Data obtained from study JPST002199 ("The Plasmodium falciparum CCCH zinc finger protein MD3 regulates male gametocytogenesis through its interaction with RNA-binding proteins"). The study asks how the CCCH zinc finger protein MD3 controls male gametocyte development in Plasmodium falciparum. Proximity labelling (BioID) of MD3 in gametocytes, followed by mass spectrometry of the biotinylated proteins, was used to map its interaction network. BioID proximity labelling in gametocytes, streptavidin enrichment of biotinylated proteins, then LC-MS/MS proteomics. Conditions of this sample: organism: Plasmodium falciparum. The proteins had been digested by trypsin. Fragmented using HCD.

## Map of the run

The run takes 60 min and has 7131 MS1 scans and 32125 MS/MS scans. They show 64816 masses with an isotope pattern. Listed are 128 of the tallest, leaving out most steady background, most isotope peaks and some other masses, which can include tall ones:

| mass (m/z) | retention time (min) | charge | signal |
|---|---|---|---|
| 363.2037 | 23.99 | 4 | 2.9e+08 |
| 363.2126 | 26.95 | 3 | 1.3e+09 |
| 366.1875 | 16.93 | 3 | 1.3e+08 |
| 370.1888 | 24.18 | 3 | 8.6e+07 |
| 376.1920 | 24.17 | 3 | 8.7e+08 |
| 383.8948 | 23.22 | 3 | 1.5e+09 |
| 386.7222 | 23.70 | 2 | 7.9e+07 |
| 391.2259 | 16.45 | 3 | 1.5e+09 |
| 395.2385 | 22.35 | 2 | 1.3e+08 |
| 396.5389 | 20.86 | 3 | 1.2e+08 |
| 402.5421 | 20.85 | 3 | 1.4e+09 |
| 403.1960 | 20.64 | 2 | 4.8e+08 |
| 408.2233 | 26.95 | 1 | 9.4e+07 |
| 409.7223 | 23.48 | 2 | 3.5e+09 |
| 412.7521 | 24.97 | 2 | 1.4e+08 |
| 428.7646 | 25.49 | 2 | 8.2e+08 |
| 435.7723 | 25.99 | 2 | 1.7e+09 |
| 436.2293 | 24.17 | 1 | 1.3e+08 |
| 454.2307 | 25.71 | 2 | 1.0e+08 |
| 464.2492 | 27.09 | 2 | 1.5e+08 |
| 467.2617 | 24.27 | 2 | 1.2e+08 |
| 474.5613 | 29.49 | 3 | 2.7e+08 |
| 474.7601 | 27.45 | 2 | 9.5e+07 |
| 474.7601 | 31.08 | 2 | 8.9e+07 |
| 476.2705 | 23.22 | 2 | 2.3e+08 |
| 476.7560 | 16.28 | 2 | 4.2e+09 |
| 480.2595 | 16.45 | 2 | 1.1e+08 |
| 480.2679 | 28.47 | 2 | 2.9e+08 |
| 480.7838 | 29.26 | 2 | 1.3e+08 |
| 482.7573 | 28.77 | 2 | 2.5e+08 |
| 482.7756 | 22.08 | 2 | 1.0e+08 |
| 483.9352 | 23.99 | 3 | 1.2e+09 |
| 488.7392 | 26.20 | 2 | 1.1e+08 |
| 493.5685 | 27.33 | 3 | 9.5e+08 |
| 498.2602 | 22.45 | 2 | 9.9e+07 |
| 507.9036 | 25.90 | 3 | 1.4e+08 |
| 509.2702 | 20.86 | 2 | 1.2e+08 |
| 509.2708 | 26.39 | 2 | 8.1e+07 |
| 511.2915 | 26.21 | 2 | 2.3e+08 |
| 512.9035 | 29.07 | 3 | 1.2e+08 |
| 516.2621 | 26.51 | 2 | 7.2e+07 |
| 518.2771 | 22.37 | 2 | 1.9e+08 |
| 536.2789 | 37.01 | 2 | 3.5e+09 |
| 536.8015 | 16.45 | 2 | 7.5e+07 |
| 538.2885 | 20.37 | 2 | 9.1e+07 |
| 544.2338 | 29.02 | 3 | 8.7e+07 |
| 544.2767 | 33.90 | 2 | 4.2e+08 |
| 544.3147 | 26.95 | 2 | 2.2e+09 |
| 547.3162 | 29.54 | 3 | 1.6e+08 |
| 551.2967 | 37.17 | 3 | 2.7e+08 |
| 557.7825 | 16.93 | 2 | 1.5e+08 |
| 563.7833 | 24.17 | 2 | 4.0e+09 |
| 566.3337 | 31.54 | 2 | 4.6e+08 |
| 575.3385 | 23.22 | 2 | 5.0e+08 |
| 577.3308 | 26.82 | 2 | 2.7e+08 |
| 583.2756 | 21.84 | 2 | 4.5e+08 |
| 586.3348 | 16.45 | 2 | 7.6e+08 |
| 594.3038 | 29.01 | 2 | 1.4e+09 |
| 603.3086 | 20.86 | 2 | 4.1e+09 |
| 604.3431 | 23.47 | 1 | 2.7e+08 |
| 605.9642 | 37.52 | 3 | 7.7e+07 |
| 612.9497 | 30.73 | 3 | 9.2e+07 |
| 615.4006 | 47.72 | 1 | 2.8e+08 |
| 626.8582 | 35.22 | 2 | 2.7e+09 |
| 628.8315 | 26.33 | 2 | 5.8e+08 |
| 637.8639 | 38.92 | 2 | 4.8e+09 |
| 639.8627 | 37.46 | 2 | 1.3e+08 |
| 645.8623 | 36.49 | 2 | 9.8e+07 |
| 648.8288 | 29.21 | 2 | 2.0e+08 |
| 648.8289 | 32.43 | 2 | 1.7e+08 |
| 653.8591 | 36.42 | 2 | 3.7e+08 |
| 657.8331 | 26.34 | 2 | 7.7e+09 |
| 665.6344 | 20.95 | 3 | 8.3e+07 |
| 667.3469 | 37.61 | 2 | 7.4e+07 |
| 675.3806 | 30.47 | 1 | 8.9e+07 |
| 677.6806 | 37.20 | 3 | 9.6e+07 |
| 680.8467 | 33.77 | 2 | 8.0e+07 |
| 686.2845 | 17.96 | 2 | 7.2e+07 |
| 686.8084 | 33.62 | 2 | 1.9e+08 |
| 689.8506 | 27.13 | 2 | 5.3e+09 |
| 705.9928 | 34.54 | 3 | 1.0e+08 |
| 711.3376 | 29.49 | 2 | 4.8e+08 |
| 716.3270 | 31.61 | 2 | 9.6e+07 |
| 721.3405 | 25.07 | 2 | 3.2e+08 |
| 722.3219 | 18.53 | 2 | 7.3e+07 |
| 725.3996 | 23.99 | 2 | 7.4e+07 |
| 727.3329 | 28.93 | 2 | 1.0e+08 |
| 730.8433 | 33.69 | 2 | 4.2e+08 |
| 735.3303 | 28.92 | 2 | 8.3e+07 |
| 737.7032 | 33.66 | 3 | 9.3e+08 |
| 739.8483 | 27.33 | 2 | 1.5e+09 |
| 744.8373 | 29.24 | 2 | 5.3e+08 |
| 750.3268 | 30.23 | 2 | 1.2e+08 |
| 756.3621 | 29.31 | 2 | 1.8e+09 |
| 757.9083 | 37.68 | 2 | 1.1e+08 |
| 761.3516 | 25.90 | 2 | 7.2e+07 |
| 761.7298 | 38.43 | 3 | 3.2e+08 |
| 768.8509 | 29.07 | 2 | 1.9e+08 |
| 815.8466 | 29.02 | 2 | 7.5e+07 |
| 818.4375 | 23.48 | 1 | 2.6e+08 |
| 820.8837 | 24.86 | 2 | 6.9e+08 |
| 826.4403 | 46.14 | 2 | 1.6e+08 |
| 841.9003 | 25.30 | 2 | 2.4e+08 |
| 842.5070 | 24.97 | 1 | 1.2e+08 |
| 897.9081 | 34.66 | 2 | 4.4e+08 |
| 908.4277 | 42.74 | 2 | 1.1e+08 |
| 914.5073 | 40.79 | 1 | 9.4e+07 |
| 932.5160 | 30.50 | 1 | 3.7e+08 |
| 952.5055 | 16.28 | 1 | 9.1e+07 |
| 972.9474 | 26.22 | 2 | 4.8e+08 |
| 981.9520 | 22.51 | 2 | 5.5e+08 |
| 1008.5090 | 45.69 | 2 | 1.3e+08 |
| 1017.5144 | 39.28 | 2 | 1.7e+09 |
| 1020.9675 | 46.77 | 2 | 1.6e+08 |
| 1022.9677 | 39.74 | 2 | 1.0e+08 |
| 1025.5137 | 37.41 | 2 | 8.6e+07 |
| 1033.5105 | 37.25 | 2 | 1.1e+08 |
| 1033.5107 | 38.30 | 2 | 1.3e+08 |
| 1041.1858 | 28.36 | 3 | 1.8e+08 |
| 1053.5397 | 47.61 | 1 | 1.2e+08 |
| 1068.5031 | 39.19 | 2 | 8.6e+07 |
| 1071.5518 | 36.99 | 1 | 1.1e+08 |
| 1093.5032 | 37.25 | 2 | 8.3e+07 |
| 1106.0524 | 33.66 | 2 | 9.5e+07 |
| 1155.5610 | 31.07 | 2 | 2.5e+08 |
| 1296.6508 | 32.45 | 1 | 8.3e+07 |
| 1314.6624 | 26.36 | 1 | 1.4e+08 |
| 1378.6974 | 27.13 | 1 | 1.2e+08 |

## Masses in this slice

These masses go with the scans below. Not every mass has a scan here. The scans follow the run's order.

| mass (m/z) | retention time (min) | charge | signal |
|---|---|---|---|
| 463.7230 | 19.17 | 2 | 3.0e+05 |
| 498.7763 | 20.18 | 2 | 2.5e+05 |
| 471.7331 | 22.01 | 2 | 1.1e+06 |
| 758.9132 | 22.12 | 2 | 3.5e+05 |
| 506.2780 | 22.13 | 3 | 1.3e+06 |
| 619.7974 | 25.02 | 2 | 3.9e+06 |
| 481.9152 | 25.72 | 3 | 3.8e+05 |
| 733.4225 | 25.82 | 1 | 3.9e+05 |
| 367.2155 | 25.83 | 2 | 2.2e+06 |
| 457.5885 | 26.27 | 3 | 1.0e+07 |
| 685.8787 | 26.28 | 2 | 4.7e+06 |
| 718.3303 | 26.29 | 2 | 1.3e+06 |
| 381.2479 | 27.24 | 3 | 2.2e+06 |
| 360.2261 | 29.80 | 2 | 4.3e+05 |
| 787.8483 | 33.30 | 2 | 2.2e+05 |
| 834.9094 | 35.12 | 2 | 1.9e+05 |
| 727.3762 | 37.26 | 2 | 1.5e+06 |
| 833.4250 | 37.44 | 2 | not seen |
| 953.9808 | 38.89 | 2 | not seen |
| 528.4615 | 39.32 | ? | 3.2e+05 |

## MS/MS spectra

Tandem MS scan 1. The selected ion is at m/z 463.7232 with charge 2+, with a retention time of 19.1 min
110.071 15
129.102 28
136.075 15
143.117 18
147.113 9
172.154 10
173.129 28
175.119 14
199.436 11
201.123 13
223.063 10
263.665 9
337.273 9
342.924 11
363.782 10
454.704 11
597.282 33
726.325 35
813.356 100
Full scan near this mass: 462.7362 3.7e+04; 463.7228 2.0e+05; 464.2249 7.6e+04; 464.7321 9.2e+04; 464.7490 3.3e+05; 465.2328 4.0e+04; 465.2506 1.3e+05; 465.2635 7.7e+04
Assignments:
m/z 175.119: y1 +R
m/z 597.282: y4 +C[Carbamidomethyl]YV
m/z 726.325: y5 +E
m/z 813.356: y6 +S
m/z 201.123: b2 +IS
m/z 173.129: a2
m/z 136.075: immonium Y
ID: ISEC[Carbamidomethyl]YVR
Confidence: fairly high

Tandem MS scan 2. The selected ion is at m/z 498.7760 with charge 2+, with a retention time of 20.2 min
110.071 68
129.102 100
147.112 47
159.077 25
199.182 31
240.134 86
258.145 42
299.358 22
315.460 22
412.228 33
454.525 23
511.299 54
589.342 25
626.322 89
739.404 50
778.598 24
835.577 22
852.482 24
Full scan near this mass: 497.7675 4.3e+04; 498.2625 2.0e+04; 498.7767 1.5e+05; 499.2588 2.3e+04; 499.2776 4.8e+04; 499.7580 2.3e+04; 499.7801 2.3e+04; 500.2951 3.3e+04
Assignments:
m/z 147.112: y1 +K
m/z 412.228: y3 +HQ
m/z 511.299: y4 +V
m/z 626.322: y5 +D
m/z 739.404: y6 +I
m/z 852.482: y7 +L
m/z 258.145: b3 +GSL
m/z 129.102: y1-H2O
m/z 240.134: b3-H2O
m/z 110.071: immonium H
ID: GSLIDVHQK
Confidence: high

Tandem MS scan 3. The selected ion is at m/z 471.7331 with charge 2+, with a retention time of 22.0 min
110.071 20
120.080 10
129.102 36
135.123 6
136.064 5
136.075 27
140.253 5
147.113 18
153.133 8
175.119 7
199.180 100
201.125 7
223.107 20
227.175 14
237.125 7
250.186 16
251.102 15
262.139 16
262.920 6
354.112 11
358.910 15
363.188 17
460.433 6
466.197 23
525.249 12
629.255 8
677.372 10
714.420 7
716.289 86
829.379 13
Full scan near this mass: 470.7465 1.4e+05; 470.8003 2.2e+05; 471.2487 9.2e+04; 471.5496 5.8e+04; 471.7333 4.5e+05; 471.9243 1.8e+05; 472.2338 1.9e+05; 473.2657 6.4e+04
Assignments:
m/z 147.113: y1 +K
m/z 262.139: y2 +D
m/z 363.188: y3 +T
m/z 466.197: y4 +C
m/z 629.255: y5 +Y
m/z 716.289: y6 +S
m/z 829.379: y7 +I
m/z 227.175: b2 +LI
m/z 129.102: y1-H2O
m/z 199.180: a2
m/z 201.125: IS internal
m/z 223.107: SY-CO internal
m/z 251.102: SY internal
m/z 354.112: SYC internal
m/z 136.075: immonium Y
ID: LISYCTDK
Confidence: high

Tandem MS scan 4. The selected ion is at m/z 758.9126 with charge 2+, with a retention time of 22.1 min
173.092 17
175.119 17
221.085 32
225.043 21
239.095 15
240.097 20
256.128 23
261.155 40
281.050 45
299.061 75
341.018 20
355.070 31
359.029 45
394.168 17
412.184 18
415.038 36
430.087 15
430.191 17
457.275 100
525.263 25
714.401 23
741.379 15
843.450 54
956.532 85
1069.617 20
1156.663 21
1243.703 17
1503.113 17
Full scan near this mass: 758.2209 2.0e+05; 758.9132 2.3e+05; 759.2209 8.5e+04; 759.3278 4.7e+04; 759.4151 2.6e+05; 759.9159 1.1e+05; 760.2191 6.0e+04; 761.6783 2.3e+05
Assignments:
m/z 261.155: y2 +NK
m/z 457.275: y4 +PV
m/z 714.401: y6 +EK
m/z 843.450: y7 +E
m/z 956.532: y8 +L
m/z 1069.617: y9 +I
m/z 1156.663: y10 +S
m/z 1243.703: y11 +S
m/z 173.092: b2 +AT
m/z 256.128: b3-H2O
m/z 430.191: b5-H2O
ID: ATTSSILEEKPVNK
Confidence: high

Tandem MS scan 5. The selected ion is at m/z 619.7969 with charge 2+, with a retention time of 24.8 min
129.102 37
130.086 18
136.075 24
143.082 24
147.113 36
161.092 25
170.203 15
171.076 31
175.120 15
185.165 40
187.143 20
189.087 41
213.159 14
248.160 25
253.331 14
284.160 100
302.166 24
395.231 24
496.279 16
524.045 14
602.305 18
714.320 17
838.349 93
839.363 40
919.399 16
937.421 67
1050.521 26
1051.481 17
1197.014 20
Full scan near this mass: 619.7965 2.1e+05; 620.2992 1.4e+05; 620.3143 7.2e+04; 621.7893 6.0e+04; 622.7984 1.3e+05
Assignments: no ion series assigned
ID: unidentified

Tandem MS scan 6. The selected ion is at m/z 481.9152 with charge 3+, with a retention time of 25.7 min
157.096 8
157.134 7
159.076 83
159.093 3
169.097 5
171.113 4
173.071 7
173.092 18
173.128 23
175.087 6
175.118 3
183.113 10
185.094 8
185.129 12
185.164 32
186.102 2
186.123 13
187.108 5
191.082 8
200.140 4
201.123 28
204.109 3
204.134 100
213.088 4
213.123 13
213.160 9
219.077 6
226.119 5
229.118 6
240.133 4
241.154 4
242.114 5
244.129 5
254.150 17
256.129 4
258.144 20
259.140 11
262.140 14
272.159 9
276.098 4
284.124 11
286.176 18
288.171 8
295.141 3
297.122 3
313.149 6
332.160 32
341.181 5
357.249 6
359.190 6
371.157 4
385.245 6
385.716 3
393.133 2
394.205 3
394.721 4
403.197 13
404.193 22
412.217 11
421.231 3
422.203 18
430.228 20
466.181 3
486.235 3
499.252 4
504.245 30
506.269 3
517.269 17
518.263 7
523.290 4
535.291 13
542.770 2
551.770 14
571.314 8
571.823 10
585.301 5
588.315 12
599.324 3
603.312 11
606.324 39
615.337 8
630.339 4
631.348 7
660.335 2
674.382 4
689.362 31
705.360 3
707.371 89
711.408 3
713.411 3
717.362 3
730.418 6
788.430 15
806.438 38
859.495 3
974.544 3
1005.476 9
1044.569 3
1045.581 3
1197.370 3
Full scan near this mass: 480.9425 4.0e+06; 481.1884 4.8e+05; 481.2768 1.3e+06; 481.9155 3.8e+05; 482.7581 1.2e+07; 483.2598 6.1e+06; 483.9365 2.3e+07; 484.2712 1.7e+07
Assignments:
m/z 175.118: y1 +R
m/z 674.382: y5
m/z 1005.476: y8 +DDT
m/z 551.770: y9++ +P
m/z 229.118: b2 +ID
m/z 200.140: y3-NH3++
m/z 542.770: y9-H2O++
m/z 201.123: a2
ID: IDLPDDTEEIKR
Confidence: fairly high

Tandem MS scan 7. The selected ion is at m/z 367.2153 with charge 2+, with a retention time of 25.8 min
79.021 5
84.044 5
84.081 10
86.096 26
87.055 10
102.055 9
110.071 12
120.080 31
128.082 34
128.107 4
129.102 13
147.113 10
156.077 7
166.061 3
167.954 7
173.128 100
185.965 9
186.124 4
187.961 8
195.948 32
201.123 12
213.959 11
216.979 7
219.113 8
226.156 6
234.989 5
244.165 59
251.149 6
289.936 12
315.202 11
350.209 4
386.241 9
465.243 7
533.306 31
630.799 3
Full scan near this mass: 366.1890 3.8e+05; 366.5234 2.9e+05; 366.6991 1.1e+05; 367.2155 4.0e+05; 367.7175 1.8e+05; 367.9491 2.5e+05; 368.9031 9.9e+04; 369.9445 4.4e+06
Assignments:
m/z 147.113: y1 +K
m/z 244.165: y2 +P
m/z 315.202: y3 +A
m/z 386.241: y4 +A
m/z 533.306: y5 +F
m/z 201.123: b2 +SL
m/z 129.102: y1-H2O
m/z 226.156: y2-H2O
m/z 173.128: a2
m/z 219.113: FA internal
m/z 84.081: immonium K-NH3
m/z 86.096: immonium L/I
m/z 120.080: immonium F
ID: SLFAAPK
Confidence: high

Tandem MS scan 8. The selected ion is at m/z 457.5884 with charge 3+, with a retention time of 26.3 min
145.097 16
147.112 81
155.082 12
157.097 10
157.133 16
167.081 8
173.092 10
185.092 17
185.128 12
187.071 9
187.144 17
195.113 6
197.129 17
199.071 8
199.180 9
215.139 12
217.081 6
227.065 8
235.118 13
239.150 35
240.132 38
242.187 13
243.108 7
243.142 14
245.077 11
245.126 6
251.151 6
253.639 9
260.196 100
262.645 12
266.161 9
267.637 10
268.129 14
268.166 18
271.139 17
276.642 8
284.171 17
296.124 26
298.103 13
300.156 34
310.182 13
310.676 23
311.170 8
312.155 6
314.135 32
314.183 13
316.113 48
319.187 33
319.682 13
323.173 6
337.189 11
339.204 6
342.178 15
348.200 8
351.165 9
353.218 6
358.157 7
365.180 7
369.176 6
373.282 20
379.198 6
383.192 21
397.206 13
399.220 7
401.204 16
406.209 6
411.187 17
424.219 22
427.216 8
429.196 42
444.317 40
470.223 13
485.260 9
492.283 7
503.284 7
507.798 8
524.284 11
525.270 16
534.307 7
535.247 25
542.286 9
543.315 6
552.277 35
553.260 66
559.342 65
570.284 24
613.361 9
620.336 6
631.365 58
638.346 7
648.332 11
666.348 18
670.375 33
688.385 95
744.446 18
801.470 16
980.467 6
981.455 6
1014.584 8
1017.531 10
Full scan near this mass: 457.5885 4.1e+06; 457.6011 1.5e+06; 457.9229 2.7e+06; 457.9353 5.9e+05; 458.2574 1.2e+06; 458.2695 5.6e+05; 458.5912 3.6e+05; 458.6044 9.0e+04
Assignments:
m/z 147.112: y1 +K
m/z 260.196: y2 +I
m/z 373.282: y3 +I
m/z 187.144: y3++
m/z 444.317: y4 +A
m/z 559.342: y5 +D
m/z 688.385: y6 +E
m/z 801.470: y7 +I
m/z 1017.531: y9 +SE
m/z 570.284: b5
m/z 242.187: y2-H2O
m/z 670.375: y6-H2O
m/z 239.150: b2-H2O
m/z 240.132: b2-NH3
m/z 337.189: b3-NH3
m/z 424.219: b4-NH3
m/z 552.277: b5-H2O
m/z 553.260: b5-NH3
m/z 276.642: b5-H2O++
m/z 666.348: b6-NH3
m/z 980.467: b9-H2O
m/z 981.455: b9-NH3
m/z 157.097: PS-CO internal
m/z 157.133: AI-CO internal
m/z 167.081: PS-H2O internal
m/z 185.092: PS internal
m/z 185.128: AI internal
m/z 187.071: DA internal
m/z 199.071: SE-H2O internal
m/z 217.081: SE internal
m/z 227.065: ED-H2O internal
m/z 245.077: ED internal
m/z 296.124: PSE-H2O internal
m/z 298.103: EDA-H2O internal
m/z 300.156: DAI internal
m/z 314.135: PSE internal
m/z 316.113: EDA internal
m/z 358.157: IED internal
m/z 427.216: PSEI internal
m/z 429.196: IEDA internal
ID: QKPSEIEDAIIK
Confidence: high

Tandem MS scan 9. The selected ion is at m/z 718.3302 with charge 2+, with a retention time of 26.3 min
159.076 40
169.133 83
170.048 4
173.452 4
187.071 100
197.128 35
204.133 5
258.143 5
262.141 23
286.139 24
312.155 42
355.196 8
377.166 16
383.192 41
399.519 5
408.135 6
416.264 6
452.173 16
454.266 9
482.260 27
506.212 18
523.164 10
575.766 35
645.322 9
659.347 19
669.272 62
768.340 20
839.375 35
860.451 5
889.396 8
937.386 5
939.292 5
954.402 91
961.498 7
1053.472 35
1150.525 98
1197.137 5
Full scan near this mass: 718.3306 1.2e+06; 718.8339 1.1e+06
Assignments:
m/z 262.141: y2 +DK
m/z 377.166: y3 +D
m/z 506.212: y4 +E
m/z 669.272: y5 +Y
m/z 768.340: y6 +V
m/z 839.375: y7 +A
m/z 954.402: y8 +D
m/z 1053.472: y9 +V
m/z 1150.525: y10 +P
m/z 575.766: y10++
m/z 187.071: b2 +GE
m/z 286.139: b3 +V
m/z 383.192: b4 +P
m/z 482.260: b5 +V
m/z 159.076: a2
m/z 258.143: a3
m/z 355.196: a4
m/z 454.266: a5
m/z 169.133: VP-CO internal
m/z 197.128: VP internal
m/z 312.155: PVD internal
m/z 523.164: YEDD internal
m/z 645.322: PVDAVY internal
ID: GEVPVDAVYEDDK
Confidence: high

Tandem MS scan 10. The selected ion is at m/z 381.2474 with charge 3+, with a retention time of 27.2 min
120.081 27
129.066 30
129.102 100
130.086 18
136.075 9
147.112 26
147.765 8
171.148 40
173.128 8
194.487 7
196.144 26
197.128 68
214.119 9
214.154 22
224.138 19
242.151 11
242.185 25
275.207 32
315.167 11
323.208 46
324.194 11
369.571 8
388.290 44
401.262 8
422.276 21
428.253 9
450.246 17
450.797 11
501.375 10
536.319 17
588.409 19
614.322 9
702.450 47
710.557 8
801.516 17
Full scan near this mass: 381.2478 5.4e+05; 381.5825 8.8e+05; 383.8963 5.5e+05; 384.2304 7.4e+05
Assignments:
m/z 147.112: y1 +K
m/z 275.207: y2 +K
m/z 388.290: y3 +L
m/z 501.375: y4 +I
m/z 588.409: y5 +S
m/z 702.450: y6 +N
m/z 801.516: y7 +V
m/z 401.262: y7++
m/z 450.797: y8++ +V
m/z 242.151: b2 +QI
m/z 129.102: y1-H2O
m/z 130.086: y1-NH3
m/z 224.138: b2-H2O
m/z 323.208: b3-H2O
m/z 324.194: b3-NH3
m/z 422.276: b4-H2O
m/z 536.319: b5-H2O
m/z 214.154: a2
m/z 214.119: VN internal
m/z 242.185: LK internal
m/z 315.167: NSI internal
m/z 428.253: NSIL internal
ID: QIVVNSILKK
Confidence: high

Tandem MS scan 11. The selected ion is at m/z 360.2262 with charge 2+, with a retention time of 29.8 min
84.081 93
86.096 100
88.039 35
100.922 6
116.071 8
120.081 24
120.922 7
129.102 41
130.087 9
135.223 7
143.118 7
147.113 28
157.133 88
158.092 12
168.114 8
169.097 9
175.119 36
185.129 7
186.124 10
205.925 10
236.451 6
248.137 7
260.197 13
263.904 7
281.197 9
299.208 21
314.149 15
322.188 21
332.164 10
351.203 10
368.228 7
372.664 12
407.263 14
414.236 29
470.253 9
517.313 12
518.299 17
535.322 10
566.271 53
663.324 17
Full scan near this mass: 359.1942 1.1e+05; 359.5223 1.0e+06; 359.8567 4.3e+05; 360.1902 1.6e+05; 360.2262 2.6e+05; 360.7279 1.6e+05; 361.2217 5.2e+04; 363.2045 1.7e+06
Assignments: no ion series assigned
ID: not identified

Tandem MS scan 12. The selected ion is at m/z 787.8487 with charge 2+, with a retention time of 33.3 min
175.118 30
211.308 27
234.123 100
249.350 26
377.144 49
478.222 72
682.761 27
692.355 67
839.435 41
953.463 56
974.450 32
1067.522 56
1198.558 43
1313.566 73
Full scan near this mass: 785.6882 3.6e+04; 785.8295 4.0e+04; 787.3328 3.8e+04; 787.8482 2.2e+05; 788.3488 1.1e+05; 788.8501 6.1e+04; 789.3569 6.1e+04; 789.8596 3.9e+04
Assignments:
m/z 175.118: y1 +R
m/z 478.222: y4 +SSE
m/z 692.355: y6 +TI
m/z 839.435: y7 +F
m/z 953.463: y8 +N
m/z 1067.522: y9 +N
m/z 1198.558: y10 +M
m/z 1313.566: y11 +D
m/z 377.144: b3 +NFD
m/z 234.123: a2
ID: NFDMNNFTISSER
Confidence: high

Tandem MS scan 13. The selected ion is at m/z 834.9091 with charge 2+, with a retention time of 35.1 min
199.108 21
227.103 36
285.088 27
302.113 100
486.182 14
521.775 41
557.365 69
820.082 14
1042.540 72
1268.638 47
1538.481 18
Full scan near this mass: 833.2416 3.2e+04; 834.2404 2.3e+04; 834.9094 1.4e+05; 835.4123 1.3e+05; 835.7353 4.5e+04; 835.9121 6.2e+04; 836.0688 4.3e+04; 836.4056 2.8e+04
Assignments:
m/z 557.365: y5
m/z 1042.540: y10
m/z 521.775: y10++
m/z 1268.638: y12 +PE
m/z 302.113: b2 +WD
m/z 199.108: PE-CO internal
m/z 227.103: PE internal
m/z 486.182: PSEGD internal
ID: WDVPEPSEGDPSILK
Confidence: fairly high

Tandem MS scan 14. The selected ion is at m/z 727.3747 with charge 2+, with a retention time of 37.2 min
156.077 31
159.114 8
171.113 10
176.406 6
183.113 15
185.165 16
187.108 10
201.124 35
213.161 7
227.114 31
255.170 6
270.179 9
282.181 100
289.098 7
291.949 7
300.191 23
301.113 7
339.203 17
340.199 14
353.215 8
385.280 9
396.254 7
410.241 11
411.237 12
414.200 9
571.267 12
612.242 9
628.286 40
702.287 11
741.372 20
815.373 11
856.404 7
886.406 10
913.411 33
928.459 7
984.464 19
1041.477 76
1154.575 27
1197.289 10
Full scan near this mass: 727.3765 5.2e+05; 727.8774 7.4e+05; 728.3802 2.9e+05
Assignments:
m/z 156.077: y1 +H
m/z 227.114: y2 +A
m/z 340.199: y3 +L
m/z 411.237: y4 +A
m/z 571.267: y5 +C[Carbamidomethyl]
m/z 628.286: y6 +G
m/z 741.372: y7 +I
m/z 856.404: y8 +D
m/z 913.411: y9 +G
m/z 984.464: y10 +A
m/z 1041.477: y11 +G
m/z 1154.575: y12 +L
m/z 201.124: b2 +IS
m/z 300.191: b3 +V
m/z 183.113: b2-H2O
m/z 282.181: b3-H2O
m/z 159.114: SV-CO internal
m/z 171.113: LG internal
m/z 185.165: VL-CO internal
m/z 187.108: SV internal
m/z 213.161: VL internal
m/z 270.179: VLG internal
m/z 289.098: GC[Carbamidomethyl]A internal
m/z 301.113: GAGD internal
ID: ISVLGAGDIGC[Carbamidomethyl]ALAH
Confidence: high

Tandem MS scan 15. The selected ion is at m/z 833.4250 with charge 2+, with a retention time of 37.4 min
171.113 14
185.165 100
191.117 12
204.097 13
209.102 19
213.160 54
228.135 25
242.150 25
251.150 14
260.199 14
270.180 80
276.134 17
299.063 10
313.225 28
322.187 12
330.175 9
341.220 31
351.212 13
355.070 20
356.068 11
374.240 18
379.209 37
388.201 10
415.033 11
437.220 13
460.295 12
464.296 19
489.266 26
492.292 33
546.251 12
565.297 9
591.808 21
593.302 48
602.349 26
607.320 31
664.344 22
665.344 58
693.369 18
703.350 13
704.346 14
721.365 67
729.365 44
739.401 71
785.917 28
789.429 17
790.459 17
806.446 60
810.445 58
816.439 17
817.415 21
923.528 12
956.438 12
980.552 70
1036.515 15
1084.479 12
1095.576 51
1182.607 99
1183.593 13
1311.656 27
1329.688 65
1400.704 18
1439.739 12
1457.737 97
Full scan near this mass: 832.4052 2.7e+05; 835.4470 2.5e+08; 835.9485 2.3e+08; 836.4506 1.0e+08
Assignments: no ion series assigned
ID: unidentified

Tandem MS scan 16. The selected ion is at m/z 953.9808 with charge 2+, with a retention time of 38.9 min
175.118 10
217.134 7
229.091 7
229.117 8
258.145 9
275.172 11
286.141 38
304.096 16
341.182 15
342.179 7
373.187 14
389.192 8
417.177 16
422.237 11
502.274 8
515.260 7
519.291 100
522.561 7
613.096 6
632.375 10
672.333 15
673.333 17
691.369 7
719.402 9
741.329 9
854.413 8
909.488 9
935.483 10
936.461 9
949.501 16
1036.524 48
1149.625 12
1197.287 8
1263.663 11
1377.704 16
Assignments:
m/z 275.172: y2 +QK
m/z 422.237: y3 +F
m/z 519.291: y4 +P
m/z 632.375: y5 +L
m/z 719.402: y6 +S
m/z 949.501: y8 +TE
m/z 1036.524: y9 +S
m/z 1149.625: y10 +I
m/z 1263.663: y11 +N
m/z 1377.704: y12 +N
m/z 229.117: b2 +ID
m/z 286.141: b3 +G
m/z 417.177: b4 +M
m/z 502.274: y4-NH3
m/z 741.329: b7-NH3
m/z 854.413: b8-NH3
m/z 258.145: a3
m/z 229.091: NN internal
m/z 304.096: DGM internal
m/z 342.179: LNN internal
m/z 373.187: PFQ internal
ID: IDGMLNNISTESLPFQK
Confidence: high

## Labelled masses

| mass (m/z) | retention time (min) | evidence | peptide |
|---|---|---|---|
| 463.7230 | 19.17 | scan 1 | ISEC[Carbamidomethyl]YVR |
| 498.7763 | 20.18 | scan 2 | GSLIDVHQK |
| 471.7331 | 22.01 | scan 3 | LISYCTDK |
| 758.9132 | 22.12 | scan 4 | ATTSSILEEKPVNK |
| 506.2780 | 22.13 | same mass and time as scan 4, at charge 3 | ATTSSILEEKPVNK |
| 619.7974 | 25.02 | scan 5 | unknown |
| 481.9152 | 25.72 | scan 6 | IDLPDDTEEIKR |
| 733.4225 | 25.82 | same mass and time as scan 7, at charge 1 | SLFAAPK |
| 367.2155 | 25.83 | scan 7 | SLFAAPK |
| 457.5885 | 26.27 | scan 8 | QKPSEIEDAIIK |
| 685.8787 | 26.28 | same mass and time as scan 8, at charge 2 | QKPSEIEDAIIK |
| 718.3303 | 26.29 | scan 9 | GEVPVDAVYEDDK |
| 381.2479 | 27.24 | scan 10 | QIVVNSILKK |
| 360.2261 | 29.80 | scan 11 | unknown |
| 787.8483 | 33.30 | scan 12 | NFDMNNFTISSER |
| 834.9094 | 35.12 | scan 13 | WDVPEPSEGDPSILK |
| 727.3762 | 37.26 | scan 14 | ISVLGAGDIGC[Carbamidomethyl]ALAH |
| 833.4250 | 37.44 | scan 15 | unknown |
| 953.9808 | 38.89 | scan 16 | IDGMLNNISTESLPFQK |
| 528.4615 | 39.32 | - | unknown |